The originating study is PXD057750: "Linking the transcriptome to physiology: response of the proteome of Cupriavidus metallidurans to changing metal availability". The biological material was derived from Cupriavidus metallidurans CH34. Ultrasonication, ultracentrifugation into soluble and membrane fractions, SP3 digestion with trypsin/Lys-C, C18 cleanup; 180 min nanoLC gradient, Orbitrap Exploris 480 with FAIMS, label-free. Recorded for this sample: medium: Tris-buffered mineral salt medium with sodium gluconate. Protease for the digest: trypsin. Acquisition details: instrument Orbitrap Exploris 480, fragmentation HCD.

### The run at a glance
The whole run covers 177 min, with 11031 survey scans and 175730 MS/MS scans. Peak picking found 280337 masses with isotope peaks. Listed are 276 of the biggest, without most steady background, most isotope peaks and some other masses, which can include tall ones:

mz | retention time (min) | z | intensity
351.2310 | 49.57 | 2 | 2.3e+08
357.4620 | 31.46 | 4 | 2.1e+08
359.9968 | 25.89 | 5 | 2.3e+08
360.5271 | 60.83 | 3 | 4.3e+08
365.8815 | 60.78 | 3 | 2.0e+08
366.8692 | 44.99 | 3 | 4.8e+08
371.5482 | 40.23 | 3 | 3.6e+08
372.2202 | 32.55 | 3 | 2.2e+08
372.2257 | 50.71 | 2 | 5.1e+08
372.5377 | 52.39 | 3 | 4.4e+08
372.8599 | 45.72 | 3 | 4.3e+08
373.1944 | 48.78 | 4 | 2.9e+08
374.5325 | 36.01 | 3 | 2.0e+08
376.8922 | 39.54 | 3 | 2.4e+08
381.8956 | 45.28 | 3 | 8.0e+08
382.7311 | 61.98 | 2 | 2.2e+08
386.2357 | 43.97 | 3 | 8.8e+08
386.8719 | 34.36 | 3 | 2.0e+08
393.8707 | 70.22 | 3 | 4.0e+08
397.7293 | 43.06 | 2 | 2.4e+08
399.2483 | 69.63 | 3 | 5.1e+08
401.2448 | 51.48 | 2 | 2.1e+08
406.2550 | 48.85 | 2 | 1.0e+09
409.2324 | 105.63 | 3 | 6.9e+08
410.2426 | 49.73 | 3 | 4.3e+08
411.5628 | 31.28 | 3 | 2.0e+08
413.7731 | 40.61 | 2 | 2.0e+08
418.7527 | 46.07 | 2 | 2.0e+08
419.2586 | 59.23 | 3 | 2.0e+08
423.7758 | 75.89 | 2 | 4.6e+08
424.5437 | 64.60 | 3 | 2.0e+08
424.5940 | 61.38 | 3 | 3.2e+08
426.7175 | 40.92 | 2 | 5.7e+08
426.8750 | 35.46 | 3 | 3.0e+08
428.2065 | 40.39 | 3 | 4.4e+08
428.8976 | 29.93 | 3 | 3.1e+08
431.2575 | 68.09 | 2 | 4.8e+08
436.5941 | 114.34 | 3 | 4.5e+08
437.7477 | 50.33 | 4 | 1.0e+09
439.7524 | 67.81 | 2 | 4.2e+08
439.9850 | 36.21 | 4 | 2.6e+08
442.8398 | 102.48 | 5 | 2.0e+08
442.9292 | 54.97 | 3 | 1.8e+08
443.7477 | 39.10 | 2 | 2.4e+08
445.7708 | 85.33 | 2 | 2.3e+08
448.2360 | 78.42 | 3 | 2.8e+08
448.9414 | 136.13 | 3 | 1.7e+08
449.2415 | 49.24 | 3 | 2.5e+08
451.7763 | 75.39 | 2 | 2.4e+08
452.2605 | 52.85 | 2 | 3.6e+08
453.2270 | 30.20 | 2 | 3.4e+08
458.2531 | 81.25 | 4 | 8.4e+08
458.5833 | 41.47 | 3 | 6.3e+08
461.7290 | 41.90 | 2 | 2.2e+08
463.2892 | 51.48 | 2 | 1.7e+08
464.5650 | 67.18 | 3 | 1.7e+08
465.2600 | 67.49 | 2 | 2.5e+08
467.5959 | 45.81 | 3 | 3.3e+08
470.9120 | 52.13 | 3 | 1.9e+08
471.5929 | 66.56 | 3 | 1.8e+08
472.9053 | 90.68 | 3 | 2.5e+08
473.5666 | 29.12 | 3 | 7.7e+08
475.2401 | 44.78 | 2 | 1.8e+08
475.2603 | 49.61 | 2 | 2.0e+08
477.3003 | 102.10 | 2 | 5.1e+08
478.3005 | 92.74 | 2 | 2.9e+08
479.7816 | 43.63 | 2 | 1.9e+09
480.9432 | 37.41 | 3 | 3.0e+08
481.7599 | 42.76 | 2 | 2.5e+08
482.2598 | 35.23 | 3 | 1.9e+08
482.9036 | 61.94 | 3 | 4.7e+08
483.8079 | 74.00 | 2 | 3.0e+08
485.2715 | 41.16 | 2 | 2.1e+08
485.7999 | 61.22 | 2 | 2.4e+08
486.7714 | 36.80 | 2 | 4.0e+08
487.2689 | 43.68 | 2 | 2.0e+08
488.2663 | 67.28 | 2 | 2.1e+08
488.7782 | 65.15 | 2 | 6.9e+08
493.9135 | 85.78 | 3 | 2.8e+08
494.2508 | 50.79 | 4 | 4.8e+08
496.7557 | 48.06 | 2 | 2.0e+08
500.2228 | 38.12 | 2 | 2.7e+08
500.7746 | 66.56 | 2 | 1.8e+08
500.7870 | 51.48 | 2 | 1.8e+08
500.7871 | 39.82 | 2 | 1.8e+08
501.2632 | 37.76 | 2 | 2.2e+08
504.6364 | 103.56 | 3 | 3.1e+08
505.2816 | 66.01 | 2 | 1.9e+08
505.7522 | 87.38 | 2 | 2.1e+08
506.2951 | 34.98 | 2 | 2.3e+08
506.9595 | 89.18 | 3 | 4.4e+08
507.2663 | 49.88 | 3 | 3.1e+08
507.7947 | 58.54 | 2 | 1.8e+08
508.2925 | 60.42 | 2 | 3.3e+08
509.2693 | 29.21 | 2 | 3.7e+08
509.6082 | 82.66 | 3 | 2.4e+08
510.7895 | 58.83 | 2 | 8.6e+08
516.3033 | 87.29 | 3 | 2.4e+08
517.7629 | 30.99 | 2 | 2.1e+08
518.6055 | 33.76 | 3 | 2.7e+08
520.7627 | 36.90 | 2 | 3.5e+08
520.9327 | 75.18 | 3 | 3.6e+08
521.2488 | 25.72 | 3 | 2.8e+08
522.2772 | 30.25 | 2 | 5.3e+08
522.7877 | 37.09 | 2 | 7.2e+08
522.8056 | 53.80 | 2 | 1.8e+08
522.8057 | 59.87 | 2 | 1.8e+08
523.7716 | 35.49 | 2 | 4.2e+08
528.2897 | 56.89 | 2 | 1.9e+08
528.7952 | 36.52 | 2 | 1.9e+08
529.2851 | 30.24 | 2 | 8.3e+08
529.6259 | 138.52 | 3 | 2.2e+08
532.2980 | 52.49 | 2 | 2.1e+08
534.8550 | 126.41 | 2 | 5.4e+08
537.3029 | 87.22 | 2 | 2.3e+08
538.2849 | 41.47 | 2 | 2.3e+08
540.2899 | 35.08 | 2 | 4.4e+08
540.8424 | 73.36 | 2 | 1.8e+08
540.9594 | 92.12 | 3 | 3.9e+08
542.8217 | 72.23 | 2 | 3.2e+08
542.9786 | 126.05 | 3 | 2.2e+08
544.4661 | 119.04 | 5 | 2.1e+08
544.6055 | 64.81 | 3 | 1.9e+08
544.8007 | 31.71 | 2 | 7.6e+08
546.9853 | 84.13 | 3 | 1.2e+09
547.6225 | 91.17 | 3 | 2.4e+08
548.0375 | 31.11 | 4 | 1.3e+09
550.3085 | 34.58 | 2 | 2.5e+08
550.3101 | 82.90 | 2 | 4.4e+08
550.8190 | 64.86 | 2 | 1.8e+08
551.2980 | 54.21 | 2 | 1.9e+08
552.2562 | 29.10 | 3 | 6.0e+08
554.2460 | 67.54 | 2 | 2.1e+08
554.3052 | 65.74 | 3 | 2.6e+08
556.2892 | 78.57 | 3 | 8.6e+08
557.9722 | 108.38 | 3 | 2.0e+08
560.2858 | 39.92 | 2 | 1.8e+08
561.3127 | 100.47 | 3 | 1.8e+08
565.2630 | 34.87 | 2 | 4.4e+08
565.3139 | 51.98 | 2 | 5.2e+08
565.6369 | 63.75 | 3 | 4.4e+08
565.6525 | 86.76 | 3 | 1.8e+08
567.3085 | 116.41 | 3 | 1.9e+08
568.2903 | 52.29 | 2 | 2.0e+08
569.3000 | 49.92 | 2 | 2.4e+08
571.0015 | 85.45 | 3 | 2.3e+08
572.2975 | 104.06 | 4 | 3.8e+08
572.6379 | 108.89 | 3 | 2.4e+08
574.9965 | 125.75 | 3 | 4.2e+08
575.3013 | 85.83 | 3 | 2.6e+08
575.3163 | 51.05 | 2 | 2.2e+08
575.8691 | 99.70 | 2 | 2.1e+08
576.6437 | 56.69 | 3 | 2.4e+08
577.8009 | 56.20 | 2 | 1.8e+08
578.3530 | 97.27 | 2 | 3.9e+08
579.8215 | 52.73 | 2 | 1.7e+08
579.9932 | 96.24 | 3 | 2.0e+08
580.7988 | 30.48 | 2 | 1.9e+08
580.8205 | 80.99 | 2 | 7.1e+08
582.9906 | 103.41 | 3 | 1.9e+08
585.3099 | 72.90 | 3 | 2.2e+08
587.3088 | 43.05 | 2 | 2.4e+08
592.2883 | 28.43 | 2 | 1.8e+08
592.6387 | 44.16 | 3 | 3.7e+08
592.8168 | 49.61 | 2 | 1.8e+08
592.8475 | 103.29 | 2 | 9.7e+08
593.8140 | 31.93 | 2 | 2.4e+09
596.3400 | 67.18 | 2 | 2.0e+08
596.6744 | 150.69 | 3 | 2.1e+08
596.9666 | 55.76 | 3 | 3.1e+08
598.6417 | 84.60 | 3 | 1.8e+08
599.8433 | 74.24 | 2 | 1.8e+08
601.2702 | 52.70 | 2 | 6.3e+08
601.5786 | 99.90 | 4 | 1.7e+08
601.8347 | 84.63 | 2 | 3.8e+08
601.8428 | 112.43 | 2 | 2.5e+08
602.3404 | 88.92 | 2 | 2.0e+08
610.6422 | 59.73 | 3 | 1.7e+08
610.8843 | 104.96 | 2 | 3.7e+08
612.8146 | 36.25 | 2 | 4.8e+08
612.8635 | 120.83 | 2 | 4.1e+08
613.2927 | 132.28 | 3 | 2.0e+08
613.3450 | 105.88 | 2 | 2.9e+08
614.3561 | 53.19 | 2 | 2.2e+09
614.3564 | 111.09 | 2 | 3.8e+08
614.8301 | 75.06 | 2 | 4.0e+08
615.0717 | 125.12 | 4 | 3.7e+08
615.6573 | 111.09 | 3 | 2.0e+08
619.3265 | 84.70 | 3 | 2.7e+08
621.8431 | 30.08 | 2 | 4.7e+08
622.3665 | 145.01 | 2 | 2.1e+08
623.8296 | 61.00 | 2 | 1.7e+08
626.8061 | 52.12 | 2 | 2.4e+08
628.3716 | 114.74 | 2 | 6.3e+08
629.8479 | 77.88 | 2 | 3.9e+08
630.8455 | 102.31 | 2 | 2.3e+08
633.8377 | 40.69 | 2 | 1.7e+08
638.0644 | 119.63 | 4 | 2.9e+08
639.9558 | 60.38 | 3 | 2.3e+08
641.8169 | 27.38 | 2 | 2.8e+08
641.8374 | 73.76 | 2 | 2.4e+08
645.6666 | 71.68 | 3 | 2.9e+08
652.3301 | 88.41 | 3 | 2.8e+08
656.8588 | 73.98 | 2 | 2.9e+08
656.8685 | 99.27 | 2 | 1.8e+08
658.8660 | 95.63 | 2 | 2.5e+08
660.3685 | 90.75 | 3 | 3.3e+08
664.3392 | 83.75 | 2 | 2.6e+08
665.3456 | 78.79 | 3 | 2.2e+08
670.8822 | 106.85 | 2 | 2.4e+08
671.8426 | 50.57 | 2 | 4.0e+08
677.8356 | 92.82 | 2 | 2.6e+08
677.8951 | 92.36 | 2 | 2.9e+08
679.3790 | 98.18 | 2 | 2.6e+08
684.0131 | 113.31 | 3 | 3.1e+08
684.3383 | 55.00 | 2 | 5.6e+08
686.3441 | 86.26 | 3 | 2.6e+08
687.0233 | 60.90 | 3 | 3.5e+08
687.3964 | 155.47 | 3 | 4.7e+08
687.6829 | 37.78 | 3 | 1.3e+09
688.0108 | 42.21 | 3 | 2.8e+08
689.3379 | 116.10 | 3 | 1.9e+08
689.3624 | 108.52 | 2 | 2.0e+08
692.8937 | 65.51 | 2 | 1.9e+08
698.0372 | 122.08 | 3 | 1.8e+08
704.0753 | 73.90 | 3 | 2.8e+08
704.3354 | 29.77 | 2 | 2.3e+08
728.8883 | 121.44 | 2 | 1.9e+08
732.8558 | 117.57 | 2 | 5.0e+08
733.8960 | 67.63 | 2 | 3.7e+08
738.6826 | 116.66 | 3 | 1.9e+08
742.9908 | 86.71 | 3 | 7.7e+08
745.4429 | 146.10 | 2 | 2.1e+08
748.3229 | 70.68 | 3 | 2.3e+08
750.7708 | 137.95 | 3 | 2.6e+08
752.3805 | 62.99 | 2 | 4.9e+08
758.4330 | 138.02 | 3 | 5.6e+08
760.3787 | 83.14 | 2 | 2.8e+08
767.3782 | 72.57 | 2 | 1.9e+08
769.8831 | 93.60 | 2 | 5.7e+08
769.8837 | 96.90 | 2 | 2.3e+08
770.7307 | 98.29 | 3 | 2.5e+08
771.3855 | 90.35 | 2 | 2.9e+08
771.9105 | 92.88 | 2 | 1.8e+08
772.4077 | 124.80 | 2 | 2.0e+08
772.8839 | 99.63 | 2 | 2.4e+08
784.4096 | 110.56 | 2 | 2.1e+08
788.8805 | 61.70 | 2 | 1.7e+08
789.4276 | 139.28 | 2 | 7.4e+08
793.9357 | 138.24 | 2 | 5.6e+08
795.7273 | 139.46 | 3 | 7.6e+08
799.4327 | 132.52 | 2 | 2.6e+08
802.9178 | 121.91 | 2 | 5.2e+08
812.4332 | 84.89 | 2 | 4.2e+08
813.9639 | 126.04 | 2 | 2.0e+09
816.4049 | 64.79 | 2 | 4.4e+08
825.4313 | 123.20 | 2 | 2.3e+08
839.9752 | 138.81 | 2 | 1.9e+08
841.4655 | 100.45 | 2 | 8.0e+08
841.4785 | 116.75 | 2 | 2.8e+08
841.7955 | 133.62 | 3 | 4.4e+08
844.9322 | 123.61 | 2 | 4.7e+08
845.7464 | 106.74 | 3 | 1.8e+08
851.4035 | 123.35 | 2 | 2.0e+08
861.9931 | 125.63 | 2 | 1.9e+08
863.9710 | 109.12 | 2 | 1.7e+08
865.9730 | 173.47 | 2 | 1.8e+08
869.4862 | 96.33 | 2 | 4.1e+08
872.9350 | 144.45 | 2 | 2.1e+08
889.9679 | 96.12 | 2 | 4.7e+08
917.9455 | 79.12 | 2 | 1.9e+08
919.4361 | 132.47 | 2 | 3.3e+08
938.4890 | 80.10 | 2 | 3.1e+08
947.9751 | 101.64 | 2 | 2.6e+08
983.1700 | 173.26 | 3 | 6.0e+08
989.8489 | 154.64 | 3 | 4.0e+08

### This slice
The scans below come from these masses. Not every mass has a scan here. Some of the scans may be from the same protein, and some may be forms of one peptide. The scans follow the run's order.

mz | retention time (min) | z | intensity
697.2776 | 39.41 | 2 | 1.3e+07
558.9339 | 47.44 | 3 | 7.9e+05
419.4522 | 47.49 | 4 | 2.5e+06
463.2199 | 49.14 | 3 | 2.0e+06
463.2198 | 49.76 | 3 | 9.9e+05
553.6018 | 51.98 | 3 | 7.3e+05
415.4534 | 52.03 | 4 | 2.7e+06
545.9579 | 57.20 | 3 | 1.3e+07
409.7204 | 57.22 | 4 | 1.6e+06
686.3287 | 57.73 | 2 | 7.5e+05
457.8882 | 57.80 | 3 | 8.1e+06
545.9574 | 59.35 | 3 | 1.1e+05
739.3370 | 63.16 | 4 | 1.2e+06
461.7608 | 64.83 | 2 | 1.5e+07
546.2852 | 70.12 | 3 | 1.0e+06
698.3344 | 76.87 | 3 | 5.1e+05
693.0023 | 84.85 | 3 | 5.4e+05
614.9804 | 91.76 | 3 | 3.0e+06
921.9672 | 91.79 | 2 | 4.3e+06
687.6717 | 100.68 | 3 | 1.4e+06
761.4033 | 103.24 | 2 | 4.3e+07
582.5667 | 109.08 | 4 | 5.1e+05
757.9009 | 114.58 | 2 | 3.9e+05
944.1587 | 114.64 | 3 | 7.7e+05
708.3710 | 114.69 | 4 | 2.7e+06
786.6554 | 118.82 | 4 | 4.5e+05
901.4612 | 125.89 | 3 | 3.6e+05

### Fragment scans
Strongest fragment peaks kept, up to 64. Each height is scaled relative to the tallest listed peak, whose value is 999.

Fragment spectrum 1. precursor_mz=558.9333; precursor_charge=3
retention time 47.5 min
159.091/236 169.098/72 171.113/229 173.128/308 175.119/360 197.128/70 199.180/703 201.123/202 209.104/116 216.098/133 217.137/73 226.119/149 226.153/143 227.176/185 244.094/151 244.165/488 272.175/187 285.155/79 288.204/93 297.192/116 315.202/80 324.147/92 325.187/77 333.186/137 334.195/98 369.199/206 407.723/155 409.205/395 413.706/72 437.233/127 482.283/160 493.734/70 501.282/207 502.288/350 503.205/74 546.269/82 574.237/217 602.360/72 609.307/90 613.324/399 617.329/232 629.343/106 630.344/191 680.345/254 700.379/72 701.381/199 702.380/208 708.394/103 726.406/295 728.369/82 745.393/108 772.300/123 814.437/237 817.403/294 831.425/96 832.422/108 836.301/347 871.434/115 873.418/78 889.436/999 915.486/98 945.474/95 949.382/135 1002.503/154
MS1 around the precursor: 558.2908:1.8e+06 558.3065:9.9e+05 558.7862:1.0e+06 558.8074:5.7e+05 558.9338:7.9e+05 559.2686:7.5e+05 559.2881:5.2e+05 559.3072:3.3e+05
Peptide call: M(+15.99)RGEGC(+57.02)EIIMIGHR
Estimated probability: 90%
Explained peaks: y5 (613.324), y1 (175.119), b7 (836.301), y6 (726.406), y3 (369.199), y4 (482.283), b8 (949.382), b7-CH4SO (772.300)

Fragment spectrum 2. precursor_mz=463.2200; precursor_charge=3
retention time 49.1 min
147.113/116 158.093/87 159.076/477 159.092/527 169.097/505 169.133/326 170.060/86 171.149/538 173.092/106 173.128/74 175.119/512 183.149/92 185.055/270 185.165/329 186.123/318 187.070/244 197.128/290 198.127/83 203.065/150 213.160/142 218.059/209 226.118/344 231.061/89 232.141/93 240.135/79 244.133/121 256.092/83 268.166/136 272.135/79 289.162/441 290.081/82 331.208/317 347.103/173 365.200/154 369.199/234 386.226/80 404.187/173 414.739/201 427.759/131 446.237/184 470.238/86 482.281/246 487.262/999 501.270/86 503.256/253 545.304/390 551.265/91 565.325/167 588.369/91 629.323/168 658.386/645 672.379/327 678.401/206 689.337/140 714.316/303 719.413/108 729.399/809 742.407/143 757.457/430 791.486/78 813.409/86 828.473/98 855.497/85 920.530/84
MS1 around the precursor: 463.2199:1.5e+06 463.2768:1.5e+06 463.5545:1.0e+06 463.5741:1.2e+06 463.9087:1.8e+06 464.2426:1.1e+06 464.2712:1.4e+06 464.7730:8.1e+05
Relative to scan 1, this peptide measures about 287.14 Da lighter. The peaks in common include scan 1's y1, y3 and y4.
Peptide call: GEGC(+57.02)EIIM(+15.99)IGHR
Estimated probability: 90%
Explained peaks: y1 (175.119), a2 (159.076), y4 (482.281), b2 (187.070), y3 (369.199), y6-CH4SO (678.401), y5 (629.323), y6 (742.407), y1-NH3 (158.093), y7 (855.497), y8-CH4SO (920.530), y7-CH4SO (791.486)
Another precursor seems to contribute: GDKVTVTWVDNR (3+), giving y2 (289.162), y3 (404.187), b5 (501.270), y4 (503.256), y5 (689.337)

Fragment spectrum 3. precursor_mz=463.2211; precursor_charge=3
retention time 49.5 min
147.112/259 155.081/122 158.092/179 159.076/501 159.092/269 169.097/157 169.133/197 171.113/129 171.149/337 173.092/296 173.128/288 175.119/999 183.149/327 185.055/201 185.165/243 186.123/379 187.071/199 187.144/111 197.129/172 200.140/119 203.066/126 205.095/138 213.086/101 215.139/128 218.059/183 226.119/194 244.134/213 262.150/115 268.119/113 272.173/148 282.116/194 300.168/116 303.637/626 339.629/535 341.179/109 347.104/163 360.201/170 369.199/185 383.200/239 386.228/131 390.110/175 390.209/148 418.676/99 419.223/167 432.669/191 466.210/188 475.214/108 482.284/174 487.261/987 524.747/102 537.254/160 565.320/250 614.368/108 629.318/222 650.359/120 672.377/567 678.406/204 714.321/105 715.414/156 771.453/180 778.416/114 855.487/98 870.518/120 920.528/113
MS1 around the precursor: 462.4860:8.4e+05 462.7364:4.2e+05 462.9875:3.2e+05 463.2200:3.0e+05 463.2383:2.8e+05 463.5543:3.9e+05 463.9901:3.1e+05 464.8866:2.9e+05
Same precursor as scan 2 and at about the same time. Shared peaks include that scan's b2, y1, y3, y4, y5 and y7.
Peptide call: GEGC(+57.02)EIIM(+15.99)IGHR
Estimated probability: 99%
Explained peaks: y1 (175.119), a2 (159.076), y5-CH4SO (565.320), y5 (629.318), y6-CH4SO (678.406), b2 (187.071), y3 (369.199), y1-NH3 (158.092), y4 (482.284), y8-CH4SO (920.528), y7 (855.487)

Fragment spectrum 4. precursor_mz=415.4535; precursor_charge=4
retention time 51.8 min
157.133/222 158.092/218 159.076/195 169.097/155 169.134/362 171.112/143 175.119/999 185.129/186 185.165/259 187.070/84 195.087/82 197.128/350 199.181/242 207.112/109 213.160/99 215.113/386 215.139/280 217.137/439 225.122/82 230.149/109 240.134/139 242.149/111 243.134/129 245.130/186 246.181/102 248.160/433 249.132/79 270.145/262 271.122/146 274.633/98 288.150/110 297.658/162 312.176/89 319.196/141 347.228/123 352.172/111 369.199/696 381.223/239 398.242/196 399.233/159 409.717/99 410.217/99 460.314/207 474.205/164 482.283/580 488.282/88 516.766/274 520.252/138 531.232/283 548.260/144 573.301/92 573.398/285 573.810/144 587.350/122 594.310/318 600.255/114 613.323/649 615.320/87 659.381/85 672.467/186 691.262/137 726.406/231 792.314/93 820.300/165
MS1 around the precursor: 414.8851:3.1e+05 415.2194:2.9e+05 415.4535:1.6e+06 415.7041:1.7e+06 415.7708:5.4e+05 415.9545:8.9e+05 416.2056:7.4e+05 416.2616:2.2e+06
Relative to scan 1, this peptide measures about 15.99 Da lighter. Recurring here: that scan's y1, y3, y4, y5 and y6. Moved by the same mass: that scan's b7 to 820.300.
Peptide call: MRGEGC(+57.02)EIIMIGHR
Estimated probability: 99%
Explained peaks: y1 (175.119), y3 (369.199), y5 (613.323), y4 (482.283), b5 (531.232), y6 (726.406), y1-NH3 (158.092), b7 (820.300), b4 (474.205), b2-NH3 (271.122), b6 (691.262), y3-NH3 (352.172), b2 (288.150), a7 (792.314), y2 (312.176)
Another precursor seems to contribute: GTVLITVK (2+), giving b2 (159.076), y2 (246.181), y3 (347.228), y4 (460.314), y5 (573.398), y6 (672.467)

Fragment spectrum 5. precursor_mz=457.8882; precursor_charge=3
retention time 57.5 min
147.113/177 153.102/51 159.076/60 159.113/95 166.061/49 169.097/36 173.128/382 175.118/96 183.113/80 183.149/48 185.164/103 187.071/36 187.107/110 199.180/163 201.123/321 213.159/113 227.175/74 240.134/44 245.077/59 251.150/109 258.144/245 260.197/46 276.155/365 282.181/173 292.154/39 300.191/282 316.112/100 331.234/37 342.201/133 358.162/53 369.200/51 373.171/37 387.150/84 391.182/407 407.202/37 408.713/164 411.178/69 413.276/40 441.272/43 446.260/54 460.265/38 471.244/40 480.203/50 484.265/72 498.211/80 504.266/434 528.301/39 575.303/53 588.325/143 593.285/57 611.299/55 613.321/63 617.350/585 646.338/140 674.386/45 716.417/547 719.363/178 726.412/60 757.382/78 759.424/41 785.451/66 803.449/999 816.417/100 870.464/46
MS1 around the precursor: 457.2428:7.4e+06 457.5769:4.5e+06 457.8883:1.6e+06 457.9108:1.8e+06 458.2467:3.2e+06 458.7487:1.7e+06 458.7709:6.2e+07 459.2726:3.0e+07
Compared with scan 2, the neutral mass is about 16.00 Da lighter. Shared peaks include scan 2's b2, y1 and y3. Moved by the same mass: that scan's y5 to 613.321, y6 to 726.412.
Peptide call: GEGC(+57.02)EIIMIGHR
Estimated probability: 90%
Explained peaks: y1 (175.118), y5 (613.321), a2 (159.076), y6 (726.412), y3 (369.200), b2 (187.071)
Another precursor seems to contribute: IHC(+57.02)SILAEDAIK (3+), giving y1 (147.113), b2 (251.150), y2 (260.197), y3 (331.234), b3 (411.178), y4 (446.260), b4 (498.211), y5 (575.303), b5 (611.299), y6 (646.338), y7 (759.424)

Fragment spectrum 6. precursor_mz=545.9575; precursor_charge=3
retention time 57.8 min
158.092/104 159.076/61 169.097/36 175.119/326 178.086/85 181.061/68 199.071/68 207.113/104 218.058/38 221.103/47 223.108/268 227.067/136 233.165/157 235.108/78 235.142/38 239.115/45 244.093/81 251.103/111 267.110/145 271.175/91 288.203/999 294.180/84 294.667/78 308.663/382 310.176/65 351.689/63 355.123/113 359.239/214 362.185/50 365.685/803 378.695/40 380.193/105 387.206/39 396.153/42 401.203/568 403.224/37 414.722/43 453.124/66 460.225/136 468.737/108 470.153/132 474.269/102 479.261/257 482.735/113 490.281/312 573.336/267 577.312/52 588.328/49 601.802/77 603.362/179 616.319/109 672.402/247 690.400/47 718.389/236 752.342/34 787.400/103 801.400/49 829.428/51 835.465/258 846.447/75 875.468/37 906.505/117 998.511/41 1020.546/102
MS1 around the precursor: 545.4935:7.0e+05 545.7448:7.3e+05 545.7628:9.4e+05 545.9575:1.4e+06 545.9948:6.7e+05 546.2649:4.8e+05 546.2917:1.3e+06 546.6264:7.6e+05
Peptide call: HEIVHNAYVVADLR
Estimated probability: 99%
Explained peaks: y2 (288.203), b6^2 (365.685), b7^2 (401.203), b5^2 (308.663), y1 (175.119), y5 (573.336), y7 (835.465), b4 (479.261), y6 (672.402), b2 (267.110), y8 (906.505), b8^2 (482.735), b5 (616.319), b3 (380.193), y1-NH3 (158.092), int AY-CO (207.113), y4 (474.269), y9 (1020.546), y2-NH3 (271.175), int AY (235.108), b3-H2O (362.185), a5 (588.328), b7 (801.400), a2 (239.115)
Another precursor seems to contribute: EDQDLMALR (2+), giving y3 (359.239), y4 (490.281), y5 (603.362), y6 (718.389), y7 (846.447)

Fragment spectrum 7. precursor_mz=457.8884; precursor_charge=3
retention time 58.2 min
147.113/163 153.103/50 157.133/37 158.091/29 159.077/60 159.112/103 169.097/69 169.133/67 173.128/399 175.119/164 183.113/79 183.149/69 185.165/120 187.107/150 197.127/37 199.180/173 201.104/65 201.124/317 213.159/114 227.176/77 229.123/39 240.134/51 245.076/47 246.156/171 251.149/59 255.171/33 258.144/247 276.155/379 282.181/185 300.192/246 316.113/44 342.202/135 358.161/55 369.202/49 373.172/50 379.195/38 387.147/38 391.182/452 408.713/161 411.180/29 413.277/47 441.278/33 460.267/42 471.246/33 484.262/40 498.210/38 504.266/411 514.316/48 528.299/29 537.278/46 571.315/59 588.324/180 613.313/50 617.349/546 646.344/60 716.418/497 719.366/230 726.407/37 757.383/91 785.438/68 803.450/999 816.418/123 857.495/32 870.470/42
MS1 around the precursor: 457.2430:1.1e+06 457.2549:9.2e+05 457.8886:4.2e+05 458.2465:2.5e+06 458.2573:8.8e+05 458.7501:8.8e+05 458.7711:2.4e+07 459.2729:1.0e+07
Same precursor as scan 5. Shared peaks include that scan's y1, y3, y5 and y6.
Peptide call: GEGC(+57.02)EIIMIGHR
Estimated probability: 90%
Explained peaks: y1 (175.119), a2 (159.077), y5 (613.313), y3 (369.202), y6 (726.407), y1-NH3 (158.091)
Another precursor seems to contribute: ISVLIDEK (2+), giving y1 (147.113), b2 (201.124), y2 (276.155), b3 (300.192), y3 (391.182), b4 (413.277), y4 (504.266), y5 (617.349), y6 (716.418), y7 (803.450)

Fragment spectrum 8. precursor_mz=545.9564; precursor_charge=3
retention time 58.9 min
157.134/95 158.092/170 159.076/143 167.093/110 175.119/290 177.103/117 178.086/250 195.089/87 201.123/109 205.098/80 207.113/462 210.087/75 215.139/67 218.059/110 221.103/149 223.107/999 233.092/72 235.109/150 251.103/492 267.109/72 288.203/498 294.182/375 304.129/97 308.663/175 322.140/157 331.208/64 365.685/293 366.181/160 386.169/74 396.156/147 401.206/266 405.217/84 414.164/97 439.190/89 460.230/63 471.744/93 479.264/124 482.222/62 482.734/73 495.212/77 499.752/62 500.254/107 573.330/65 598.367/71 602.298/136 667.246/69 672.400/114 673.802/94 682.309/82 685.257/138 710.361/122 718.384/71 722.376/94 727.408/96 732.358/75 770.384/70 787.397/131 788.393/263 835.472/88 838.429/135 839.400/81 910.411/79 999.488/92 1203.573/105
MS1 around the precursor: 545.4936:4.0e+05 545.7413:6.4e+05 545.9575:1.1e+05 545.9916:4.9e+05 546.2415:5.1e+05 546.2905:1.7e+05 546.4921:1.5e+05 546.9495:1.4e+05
Same precursor as scan 6. Shared peaks include scan 6's b6^2, b7^2, b8^2, y1, y2, y5, y6 and y7.
Peptide call: HEIVHNAYVVADLR
Estimated probability: 99%
Explained peaks: y2 (288.203), b6^2 (365.685), y1 (175.119), b7^2 (401.206), b5^2 (308.663), y1-NH3 (158.092), b4 (479.264), y6 (672.400), b13-H2O^2 (722.376), y7 (835.472), b8^2 (482.734), b2 (267.109), y5 (573.330)

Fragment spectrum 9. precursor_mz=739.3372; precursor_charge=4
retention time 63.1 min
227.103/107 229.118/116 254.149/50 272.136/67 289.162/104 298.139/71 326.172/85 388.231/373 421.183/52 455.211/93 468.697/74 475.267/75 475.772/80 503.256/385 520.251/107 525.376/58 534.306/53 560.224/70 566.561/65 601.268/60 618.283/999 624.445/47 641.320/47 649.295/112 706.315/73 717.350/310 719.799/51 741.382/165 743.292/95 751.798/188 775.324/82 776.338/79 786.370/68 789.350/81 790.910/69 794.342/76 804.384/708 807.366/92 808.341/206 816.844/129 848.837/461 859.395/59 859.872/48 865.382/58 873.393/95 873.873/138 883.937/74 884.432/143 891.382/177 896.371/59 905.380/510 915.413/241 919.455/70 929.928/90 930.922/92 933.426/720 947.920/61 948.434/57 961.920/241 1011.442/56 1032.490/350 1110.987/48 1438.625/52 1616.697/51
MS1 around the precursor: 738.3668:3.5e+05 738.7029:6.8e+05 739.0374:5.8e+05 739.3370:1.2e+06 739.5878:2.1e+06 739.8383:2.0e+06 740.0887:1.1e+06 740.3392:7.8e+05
Peptide call: GHPEVEGTM(+15.99)GQSEHGM(+15.99)LLVESVDDVNR
Estimated probability: 99%
Explained peaks: y5 (618.283), y8 (933.426), y7 (804.384), b17^2 (905.380), b16^2 (848.837), y4 (503.256), y3 (388.231), y9 (1032.490), y6 (717.350), b18^2 (961.920), y8-H2O (915.413), int EV (229.118), b6 (649.295), b5 (520.251), int PE (227.103), y2 (289.162), int PEVE (455.211), b8 (807.366), int PEV (326.172), b15^2 (775.324), b8-H2O (789.350), b9-H2O^2 (468.697), b7 (706.315), y7-H2O (786.370), y2-NH3 (272.136), b17-H2O^2 (896.371), b4 (421.183), b21-NH3^2 (1110.987)

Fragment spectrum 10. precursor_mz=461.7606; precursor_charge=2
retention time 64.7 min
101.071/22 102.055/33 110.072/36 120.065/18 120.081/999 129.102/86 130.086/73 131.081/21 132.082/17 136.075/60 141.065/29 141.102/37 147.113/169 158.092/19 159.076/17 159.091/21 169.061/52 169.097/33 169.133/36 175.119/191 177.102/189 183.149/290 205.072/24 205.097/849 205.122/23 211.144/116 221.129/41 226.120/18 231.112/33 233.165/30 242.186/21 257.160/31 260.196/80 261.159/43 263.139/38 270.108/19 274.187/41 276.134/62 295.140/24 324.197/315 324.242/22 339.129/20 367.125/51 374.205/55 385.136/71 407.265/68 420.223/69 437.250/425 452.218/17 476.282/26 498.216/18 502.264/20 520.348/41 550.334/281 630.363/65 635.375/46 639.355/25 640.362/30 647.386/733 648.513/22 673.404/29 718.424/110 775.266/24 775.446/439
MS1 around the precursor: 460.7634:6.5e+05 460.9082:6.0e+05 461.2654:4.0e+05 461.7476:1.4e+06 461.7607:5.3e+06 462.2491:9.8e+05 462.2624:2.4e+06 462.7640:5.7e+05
Peptide call: FGAPIYVR
Estimated probability: 99%
Explained peaks: immonium F (120.081), b2 (205.097), y5 (647.386), y7 (775.446), y3 (437.250), y5^2 (324.197), int PI-CO (183.149), y4 (550.334), y1 (175.119), a2 (177.102), int PI (211.144), y6 (718.424), y3-NH3 (420.223), y5-NH3 (630.363), b3 (276.134), immonium Y (136.075), int PIY (374.205), y2 (274.187), int YV (263.139), int AP-CO (141.102), int AP (169.097), y2-NH3 (257.160), y1-NH3 (158.092), int GAP (226.120)

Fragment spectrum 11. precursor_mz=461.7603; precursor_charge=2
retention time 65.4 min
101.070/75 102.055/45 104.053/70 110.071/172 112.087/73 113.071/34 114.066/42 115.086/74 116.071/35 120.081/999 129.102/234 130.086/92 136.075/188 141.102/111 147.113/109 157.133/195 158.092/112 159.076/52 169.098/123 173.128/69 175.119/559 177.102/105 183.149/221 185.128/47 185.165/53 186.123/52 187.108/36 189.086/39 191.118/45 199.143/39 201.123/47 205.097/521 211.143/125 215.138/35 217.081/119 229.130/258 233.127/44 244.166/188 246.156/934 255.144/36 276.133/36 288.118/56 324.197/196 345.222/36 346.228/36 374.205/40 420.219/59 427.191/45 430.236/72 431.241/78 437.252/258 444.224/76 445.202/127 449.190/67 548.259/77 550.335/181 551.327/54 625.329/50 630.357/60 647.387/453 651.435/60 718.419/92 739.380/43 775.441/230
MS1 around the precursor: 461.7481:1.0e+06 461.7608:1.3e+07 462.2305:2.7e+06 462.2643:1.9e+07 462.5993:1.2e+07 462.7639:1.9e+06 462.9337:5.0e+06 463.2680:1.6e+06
Same precursor as scan 10. The peaks in common include that scan's b3, y1, y3, y4, y5, y5^2, y6 and y7.
Peptide call: FGAPIYVR
Estimated probability: 99%
Explained peaks: immonium F (120.081), y1 (175.119), b2 (205.097), y5 (647.387), y3 (437.252), y7 (775.441), int PI-CO (183.149), y5^2 (324.197), immonium Y (136.075), y4 (550.335), int PI (211.143), int AP (169.098), y1-NH3 (158.092), int AP-CO (141.102), a2 (177.102), y6 (718.419), immonium R-NH3 (112.087), y5-NH3 (630.357), y3-NH3 (420.219), int PIY (374.205), b3 (276.133)

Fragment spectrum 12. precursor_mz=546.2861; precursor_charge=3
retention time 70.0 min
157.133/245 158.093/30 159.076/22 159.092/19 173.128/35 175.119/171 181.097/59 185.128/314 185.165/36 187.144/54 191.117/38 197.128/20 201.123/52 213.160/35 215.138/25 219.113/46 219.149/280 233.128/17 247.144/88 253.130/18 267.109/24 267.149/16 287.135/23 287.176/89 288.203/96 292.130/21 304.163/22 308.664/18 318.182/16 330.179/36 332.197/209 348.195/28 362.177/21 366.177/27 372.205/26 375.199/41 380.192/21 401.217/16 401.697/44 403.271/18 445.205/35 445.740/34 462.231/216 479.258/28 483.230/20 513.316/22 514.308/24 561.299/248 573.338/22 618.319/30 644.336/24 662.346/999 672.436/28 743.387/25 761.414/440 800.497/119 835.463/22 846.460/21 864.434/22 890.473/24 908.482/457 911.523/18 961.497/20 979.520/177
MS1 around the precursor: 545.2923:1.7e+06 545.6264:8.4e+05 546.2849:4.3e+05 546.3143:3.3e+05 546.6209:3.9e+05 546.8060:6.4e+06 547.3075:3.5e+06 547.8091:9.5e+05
Relative to scan 6, the neutral mass is about 0.99 Da heavier. Recurring here: scan 6's b2, b3, b4, b5^2, y1, y2, y5 and y7. Shifted by that mass, divided by the ion's charge: scan 6's b6^2 to 366.177, b7^2 to 401.697, b8^2 to 483.230.
Peptide call: HEIVHN(+0.98)AYVVADLR
Estimated probability: 90%
Explained peaks: y1 (175.119), y2 (288.203), y5^2 (287.176), b7^2 (401.697), y1-NH3 (158.093), b4 (479.258), b6^2 (366.177), b2 (267.109), y5 (573.338), y7 (835.463), b3 (380.192), b3-H2O (362.177), b8^2 (483.230), b5^2 (308.664)

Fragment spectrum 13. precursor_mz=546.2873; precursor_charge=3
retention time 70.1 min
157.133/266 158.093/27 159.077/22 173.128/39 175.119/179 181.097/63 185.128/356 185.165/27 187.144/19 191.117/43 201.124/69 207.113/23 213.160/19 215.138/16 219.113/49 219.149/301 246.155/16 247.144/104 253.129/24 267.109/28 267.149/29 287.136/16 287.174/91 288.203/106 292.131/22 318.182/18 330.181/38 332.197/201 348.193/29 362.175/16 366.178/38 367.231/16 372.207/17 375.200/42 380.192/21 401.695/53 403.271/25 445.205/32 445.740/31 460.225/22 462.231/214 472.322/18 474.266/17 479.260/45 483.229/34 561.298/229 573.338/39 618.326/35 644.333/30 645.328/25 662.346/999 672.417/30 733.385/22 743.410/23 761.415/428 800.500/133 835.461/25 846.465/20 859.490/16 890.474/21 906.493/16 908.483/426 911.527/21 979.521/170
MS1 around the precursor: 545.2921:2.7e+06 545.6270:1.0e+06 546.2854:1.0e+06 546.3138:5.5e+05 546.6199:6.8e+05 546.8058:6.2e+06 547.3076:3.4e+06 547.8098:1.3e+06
The same precursor as scan 12 and at about the same time. Recurring here: scan 12's b6^2, b7^2, b8^2, y1, y2, y5, y5^2 and y7.
Peptide call: HEIVHN(+0.98)AYVVADLR
Estimated probability: 85%
Explained peaks: y1 (175.119), y2 (288.203), y5^2 (287.174), b7^2 (401.695), b4 (479.260), y5 (573.338), b6^2 (366.178), b8^2 (483.229), b2 (267.109), y1-NH3 (158.093), y7 (835.461), b3 (380.192), y4 (474.266), b3-H2O (362.175), y8 (906.493)

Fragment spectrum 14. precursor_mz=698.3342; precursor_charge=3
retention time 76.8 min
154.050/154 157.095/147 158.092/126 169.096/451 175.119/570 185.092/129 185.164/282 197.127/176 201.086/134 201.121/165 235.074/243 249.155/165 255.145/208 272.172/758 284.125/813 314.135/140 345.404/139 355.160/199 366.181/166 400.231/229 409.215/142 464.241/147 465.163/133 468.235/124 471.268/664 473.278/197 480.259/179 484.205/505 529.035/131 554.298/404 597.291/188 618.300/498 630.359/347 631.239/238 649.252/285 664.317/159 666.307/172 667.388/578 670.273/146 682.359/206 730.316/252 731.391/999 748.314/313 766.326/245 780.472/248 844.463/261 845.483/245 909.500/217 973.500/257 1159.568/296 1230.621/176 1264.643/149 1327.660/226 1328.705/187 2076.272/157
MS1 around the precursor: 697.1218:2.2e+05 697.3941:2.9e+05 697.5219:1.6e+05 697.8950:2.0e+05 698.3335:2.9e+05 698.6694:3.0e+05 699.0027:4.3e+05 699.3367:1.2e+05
Peptide call: SM(+15.99)TETTVPADAEILM(+15.99)AQPR
Estimated probability: 99%
Explained peaks: y6 (731.391), int PAD (284.125), y2 (272.172), y4 (471.268), y6-CH4SO (667.388), y1 (175.119), int PADAE (484.205), y5 (618.300), int PA (169.096), b7-H2O (748.314), y10 (1159.568), b6-H2O (649.252), y7 (844.463), y8 (973.500), y7-CH4SO (780.472), b7 (766.326), b2 (235.074), y3 (400.231), y12 (1327.660), y2-NH3 (255.145), int PADA (355.160), int PADAEI (597.291), y11 (1230.621), int VP (197.127), int TV (201.121), int AE (201.086), b4 (465.163), y1-NH3 (158.092)

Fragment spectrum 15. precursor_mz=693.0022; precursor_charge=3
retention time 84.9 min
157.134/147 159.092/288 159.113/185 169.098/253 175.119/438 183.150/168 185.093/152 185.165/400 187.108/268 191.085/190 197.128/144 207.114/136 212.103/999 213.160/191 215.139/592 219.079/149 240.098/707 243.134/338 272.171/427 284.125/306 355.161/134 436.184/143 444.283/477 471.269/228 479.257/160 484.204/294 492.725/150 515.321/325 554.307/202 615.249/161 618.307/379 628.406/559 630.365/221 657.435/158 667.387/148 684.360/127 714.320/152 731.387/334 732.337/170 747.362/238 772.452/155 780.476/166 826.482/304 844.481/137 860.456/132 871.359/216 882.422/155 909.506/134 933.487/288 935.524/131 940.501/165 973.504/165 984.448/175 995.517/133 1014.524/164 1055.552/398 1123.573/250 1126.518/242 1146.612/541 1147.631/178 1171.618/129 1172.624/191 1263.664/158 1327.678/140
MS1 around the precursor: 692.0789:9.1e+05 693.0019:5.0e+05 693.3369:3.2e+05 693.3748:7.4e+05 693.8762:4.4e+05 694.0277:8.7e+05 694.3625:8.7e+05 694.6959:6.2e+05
Against scan 14, this peptide measures about 16.00 Da lighter. Recurring here: scan 14's y1, y2, y4, y5, y6, y7, y8 and y12. Shifted by that mass: scan 14's b2 to 219.079.
Peptide call: SMTETTVPADAEILM(+15.99)AQPR
Estimated probability: 99%
Explained peaks: y1 (175.119), y2 (272.171), y5 (618.307), y6 (731.387), y4 (471.269), y5-CH4SO (554.307), a2 (191.085), b7-H2O (732.337), y7-CH4SO (780.476), y8 (973.504), y12-CH4SO (1263.664), b2 (219.079), y6-CH4SO (667.387), y12 (1327.678), y7 (844.481)

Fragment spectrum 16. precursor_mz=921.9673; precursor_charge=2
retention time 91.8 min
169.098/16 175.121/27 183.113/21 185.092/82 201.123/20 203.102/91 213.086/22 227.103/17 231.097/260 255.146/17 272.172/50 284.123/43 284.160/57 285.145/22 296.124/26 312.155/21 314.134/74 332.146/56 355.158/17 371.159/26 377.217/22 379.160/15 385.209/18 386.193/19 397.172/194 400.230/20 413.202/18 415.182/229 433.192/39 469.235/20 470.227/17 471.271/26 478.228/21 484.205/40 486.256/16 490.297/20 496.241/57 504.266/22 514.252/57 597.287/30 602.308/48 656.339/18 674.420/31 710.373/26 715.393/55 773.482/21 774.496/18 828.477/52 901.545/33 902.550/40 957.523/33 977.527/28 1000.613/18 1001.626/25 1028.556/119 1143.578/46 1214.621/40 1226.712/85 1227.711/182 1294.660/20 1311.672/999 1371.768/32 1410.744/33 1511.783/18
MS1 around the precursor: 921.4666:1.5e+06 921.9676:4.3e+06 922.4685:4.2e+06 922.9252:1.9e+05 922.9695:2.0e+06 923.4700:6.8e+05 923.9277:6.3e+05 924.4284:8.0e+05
Relative to scan 15, the neutral mass is about 234.06 Da lighter. Shared peaks include that scan's y1, y2 and y4.
Peptide call: TETTVPADAEILMAQPR
Estimated probability: 99%
Explained peaks: y12 (1311.672), b2 (231.097), b4-H2O (415.182), y9 (1028.556), a2 (203.102), b3-H2O (314.134), b5-H2O (514.252), b3 (332.146), y6 (715.393), y7 (828.477), y2 (272.172), y5 (602.308), y10 (1143.578), int PAD (284.123), int PADAE (484.205), y11 (1214.621), b4 (433.192), y13 (1410.744), y8 (957.523), int PADAEI (597.287), y1 (175.121), y4 (471.271), b2-H2O (213.086), int TV-H2O (183.113), int TV (201.123), y12-NH3 (1294.660), y3 (400.230), y14 (1511.783), y12^2 (656.339), int PADA (355.158), y2-NH3 (255.146), int PA (169.098)

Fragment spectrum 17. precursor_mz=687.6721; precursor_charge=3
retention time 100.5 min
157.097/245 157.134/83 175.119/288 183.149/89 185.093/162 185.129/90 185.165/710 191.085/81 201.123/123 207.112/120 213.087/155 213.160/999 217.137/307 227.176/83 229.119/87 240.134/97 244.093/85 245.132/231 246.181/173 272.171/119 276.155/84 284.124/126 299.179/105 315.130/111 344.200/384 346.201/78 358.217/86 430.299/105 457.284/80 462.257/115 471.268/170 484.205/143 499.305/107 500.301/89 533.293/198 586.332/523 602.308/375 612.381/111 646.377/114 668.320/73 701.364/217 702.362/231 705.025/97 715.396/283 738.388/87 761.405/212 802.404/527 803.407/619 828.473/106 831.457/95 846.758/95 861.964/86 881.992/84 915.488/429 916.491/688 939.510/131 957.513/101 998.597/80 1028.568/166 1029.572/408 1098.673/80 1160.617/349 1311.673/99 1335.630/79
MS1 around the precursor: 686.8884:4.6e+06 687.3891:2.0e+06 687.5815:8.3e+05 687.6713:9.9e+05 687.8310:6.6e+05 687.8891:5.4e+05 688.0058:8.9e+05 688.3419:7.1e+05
Against scan 15, this peptide measures about 15.99 Da lighter. Recurring here: scan 15's y1, y2 and y4. Moved by the same mass: scan 15's y5 to 602.308, y6 to 715.396, y7 to 828.473, y8 to 957.513, y12 to 1311.673.
Peptide call: SMTETTVPADAEILMAQPR
Estimated probability: 90%
Explained peaks: y5 (602.308), y1 (175.119), y6 (715.396), y4 (471.268), y9 (1028.568), y8-H2O (939.510), y2 (272.171), y7 (828.473), y8 (957.513), y12 (1311.673), a2 (191.085)

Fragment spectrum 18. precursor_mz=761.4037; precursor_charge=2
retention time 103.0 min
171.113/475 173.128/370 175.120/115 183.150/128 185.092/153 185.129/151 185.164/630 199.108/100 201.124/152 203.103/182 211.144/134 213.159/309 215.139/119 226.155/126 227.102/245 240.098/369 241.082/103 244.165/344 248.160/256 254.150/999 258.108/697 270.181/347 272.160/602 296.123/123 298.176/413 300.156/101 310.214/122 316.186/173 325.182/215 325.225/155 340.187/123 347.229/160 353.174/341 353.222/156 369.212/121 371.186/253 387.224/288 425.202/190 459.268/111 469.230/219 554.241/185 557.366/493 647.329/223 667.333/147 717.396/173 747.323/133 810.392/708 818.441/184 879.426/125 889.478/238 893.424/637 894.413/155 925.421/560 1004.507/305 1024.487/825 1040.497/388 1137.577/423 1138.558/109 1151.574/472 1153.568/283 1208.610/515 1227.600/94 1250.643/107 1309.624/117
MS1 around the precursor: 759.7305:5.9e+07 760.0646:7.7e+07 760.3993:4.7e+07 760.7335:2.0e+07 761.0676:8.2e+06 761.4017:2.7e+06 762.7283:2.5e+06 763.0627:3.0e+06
Peptide call: GLTVFDATC(+57.02)PLVTK
Estimated probability: 99%
Explained peaks: b3-H2O (254.150), b3 (272.160), y5 (557.366), b2 (171.113), y10 (1151.574), a3 (244.165), y9 (1004.507), y2 (248.160), y8 (889.478), y7 (818.441), y6 (717.396), y3 (347.229), b4-H2O (353.222), int PLV (310.214), y11 (1250.643)
Another precursor seems to contribute: EQIIFPEIEYDK (2+), giving b2 (258.108), y3 (425.202), y5 (667.333), y7 (893.424), y8 (1040.497)

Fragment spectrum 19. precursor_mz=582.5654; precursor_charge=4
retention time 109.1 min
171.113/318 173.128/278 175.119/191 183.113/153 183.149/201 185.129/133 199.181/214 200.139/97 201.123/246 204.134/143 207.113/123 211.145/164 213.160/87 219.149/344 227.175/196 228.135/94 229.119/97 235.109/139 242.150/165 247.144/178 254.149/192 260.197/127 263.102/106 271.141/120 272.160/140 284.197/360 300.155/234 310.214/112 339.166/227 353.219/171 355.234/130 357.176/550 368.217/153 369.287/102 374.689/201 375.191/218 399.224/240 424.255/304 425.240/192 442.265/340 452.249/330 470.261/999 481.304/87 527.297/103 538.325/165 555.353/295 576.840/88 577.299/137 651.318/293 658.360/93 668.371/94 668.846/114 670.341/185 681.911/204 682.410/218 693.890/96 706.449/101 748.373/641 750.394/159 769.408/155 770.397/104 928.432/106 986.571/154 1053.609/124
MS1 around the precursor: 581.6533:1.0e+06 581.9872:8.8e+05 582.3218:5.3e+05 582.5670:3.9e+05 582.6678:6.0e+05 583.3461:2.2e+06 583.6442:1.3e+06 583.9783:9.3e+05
Peptide call: GLTVFDATC(+57.02)PLVTK(+57.02)VHVEVGK
Estimated probability: 35%
Explained peaks: b2 (171.113), y12^2 M+1 (682.410), y12^2 (681.911), b3-H2O (254.149), b4-H2O (353.219), y2 (204.134), b3 (272.160), y9 (1053.609), y6 (668.371), y10^2 (576.840)

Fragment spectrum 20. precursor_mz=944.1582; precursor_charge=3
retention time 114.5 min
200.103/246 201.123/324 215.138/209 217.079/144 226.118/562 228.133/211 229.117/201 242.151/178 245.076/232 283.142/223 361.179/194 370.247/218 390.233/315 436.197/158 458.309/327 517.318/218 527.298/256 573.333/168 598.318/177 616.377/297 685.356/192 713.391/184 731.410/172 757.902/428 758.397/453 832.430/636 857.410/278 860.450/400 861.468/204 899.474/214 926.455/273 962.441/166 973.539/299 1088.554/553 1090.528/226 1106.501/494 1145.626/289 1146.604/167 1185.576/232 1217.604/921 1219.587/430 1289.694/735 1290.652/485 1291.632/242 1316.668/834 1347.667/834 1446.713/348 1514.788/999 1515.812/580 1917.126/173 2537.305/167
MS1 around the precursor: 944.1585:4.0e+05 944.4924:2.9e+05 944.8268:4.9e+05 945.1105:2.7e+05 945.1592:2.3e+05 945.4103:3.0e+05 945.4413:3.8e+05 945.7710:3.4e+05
Peptide call: KGAIFVDELDEVPQGSTVIFSAHGVSK
Estimated probability: 99%
Explained peaks: y15 (1514.788), b11 (1217.604), b12 (1316.668), y13 (1289.694), y8 (832.430), int PQ (226.118), b10 (1088.554), b25-NH3^2 (1290.652), y15^2 M+1 (758.397), y15^2 (757.902), b8 (860.450), int TV (201.123), y4 (390.233), b9 (973.539), b6 (616.377), y11 (1145.626), y5 (527.298), int DE (245.076), int PQG (283.142), b4 (370.247), b5 (517.318), int LD (229.117), y7 (685.356), b7-H2O (713.391), int GAI (242.151), b7 (731.410), int DE-CO (217.079)

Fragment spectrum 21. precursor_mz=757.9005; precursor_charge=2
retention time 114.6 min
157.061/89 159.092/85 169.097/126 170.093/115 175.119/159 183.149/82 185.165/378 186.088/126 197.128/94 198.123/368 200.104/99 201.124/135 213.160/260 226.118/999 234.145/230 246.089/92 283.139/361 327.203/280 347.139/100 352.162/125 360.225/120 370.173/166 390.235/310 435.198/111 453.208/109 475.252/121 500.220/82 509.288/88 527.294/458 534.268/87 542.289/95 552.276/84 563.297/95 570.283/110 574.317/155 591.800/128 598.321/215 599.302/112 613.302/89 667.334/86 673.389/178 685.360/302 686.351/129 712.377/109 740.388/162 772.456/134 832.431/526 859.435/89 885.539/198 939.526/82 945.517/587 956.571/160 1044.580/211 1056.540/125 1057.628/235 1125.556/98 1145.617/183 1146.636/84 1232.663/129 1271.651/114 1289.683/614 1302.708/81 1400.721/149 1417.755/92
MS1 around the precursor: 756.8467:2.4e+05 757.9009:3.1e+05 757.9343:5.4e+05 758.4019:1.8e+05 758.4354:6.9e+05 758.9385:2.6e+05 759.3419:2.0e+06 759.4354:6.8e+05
Compared with scan 20, this peptide measures about 1315.67 Da lighter. Recurring here: scan 20's y4, y5, y7, y8, y11 and y13.
Peptide call: PQGSTVIFSAHGVSK
Estimated probability: 99%
Explained peaks: b2 (226.118), y13 (1289.683), y9 (945.517), y8 (832.431), y5 (527.294), int VI-CO (185.165), a2 (198.123), b3 (283.139), y4 (390.235), y7 (685.360), int VI (213.160), y2 (234.145), y6 (598.321), y10 (1044.580), y11 (1145.617), b4 (370.173), y14-NH3 (1400.721), int TV (201.124), y12 (1232.663), b12^2 (591.800), int QG (186.088), b4-H2O (352.162), int VIF (360.225), b6 (570.283), b5-H2O (453.208), b11 (1125.556), b11^2 (563.297), y14 (1417.755), y5-H2O (509.288), b6-H2O (552.276)

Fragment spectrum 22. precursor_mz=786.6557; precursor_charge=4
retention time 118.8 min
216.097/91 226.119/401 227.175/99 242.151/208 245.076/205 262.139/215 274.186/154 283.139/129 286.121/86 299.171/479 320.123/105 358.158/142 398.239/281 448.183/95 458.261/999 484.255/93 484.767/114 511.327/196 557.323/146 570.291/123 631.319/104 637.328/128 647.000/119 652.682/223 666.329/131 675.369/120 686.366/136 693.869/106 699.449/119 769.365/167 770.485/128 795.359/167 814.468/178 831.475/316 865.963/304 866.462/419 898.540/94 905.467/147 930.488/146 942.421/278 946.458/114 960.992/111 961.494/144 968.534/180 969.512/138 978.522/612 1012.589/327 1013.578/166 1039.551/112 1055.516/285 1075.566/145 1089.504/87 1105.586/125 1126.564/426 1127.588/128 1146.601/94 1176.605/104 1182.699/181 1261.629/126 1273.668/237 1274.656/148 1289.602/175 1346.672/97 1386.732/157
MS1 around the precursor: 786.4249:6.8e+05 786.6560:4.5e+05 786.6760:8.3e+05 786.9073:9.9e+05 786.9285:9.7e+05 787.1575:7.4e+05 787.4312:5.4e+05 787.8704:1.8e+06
Peptide call: GAIFVDELDEVPQGSTVIFSAHGVSK(+57.02)EVR
Estimated probability: 35%
Explained peaks: y18^2 (978.522), y16^2 M+1 (866.462), y7 (831.475), y16^2 (865.963), y11 (1273.668), y18^3 (652.682), b3 (242.151), y8 (968.534), y12 (1386.732), y2 (274.186), int DEL (358.158), y18-H2O^2 (969.512), int PQG (283.139), y11^2 (637.328), int PQGSTV (570.291), y5 (675.369), y8^2 (484.767), y9 (1039.551), y12^2 (693.869), b10 (1089.504)

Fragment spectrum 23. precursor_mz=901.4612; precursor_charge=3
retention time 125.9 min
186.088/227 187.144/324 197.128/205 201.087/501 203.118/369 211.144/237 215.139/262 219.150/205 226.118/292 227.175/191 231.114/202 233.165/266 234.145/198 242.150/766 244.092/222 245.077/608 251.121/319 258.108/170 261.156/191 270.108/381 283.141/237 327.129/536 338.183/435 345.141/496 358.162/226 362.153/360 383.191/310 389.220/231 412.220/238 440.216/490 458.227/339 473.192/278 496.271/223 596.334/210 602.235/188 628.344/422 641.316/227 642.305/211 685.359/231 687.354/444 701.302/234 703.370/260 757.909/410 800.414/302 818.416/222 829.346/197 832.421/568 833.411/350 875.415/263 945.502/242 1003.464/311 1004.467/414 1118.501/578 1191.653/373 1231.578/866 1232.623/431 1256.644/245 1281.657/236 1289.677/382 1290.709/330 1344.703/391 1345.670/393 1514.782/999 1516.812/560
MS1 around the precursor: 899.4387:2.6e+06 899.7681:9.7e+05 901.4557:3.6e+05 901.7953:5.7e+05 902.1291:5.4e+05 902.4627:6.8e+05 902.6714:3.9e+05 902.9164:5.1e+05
Relative to scan 20, this peptide measures about 128.09 Da lighter. Shared peaks include scan 20's y7, y8, y13, y15 and y15^2. Moved by the same mass: scan 20's b4 to 242.150 (b3 here), b5 to 389.220 (b4 here).
Peptide call: GAIFVDELDEVPQGSTVIFSAHGVSK
Estimated probability: 90%
Explained peaks: y15 (1514.782), b3 (242.150), y8 (832.421), y15^2 (757.909), y13 (1289.677), y9 (945.502), b4 (389.220), y7 (685.359), y2 (234.145)

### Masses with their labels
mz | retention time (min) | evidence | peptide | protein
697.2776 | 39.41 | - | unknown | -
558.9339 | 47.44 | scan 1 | M(+15.99)RGEGC(+57.02)EIIMIGHR | ispH
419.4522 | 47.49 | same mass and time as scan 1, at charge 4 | M(+15.99)RGEGC(+57.02)EIIMIGHR | ispH
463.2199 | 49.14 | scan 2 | GEGC(+57.02)EIIM(+15.99)IGHR | ispH
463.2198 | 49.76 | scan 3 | GEGC(+57.02)EIIM(+15.99)IGHR | ispH
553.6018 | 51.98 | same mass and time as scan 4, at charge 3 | MRGEGC(+57.02)EIIMIGHR | ispH
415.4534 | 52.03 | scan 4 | MRGEGC(+57.02)EIIMIGHR | ispH
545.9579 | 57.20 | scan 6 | HEIVHNAYVVADLR | ispH
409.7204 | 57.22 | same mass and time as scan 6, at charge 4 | HEIVHNAYVVADLR | ispH
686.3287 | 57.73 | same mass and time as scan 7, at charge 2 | GEGC(+57.02)EIIMIGHR | ispH
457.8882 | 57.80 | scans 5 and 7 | GEGC(+57.02)EIIMIGHR | ispH
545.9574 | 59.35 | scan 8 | HEIVHNAYVVADLR | ispH
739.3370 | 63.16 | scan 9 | GHPEVEGTM(+15.99)GQSEHGM(+15.99)LLVESVDDVNR | ispH
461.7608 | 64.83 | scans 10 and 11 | FGAPIYVR | ispH
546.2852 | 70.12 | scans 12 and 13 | HEIVHN(+0.98)AYVVADLR | ispH
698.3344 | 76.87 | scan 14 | SM(+15.99)TETTVPADAEILM(+15.99)AQPR | ispH
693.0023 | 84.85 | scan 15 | SMTETTVPADAEILM(+15.99)AQPR | ispH
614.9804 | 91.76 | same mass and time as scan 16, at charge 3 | TETTVPADAEILMAQPR | ispH
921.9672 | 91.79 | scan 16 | TETTVPADAEILMAQPR | ispH
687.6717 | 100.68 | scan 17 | SMTETTVPADAEILMAQPR | ispH
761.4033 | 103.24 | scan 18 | GLTVFDATC(+57.02)PLVTK | ispH
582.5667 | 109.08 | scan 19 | GLTVFDATC(+57.02)PLVTK(+57.02)VHVEVGK (only a guess) | ispH, if the peptide is right
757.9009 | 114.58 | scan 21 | PQGSTVIFSAHGVSK | ispH
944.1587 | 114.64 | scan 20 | KGAIFVDELDEVPQGSTVIFSAHGVSK | ispH
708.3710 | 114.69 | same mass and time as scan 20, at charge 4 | KGAIFVDELDEVPQGSTVIFSAHGVSK | ispH
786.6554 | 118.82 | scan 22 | GAIFVDELDEVPQGSTVIFSAHGVSK(+57.02)EVR (only a guess) | ispH, if the peptide is right
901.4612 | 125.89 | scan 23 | GAIFVDELDEVPQGSTVIFSAHGVSK | ispH

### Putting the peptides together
- Scans 1, 2, 3, 4, 5, 6, 7, 8, 9, 10, 11, 12, 13, 14, 15, 16, 17, 18, 20, 21 and 23: 11 peptides of 4-hydroxy-3-methylbut-2-enyl diphosphate reductase (ispH, Q1LJD5). These scans cover residues 9-27, 47-68, 70-96, 106-119 and 127-167 of its 330 residues. Scans 19 and 22 may belong here too.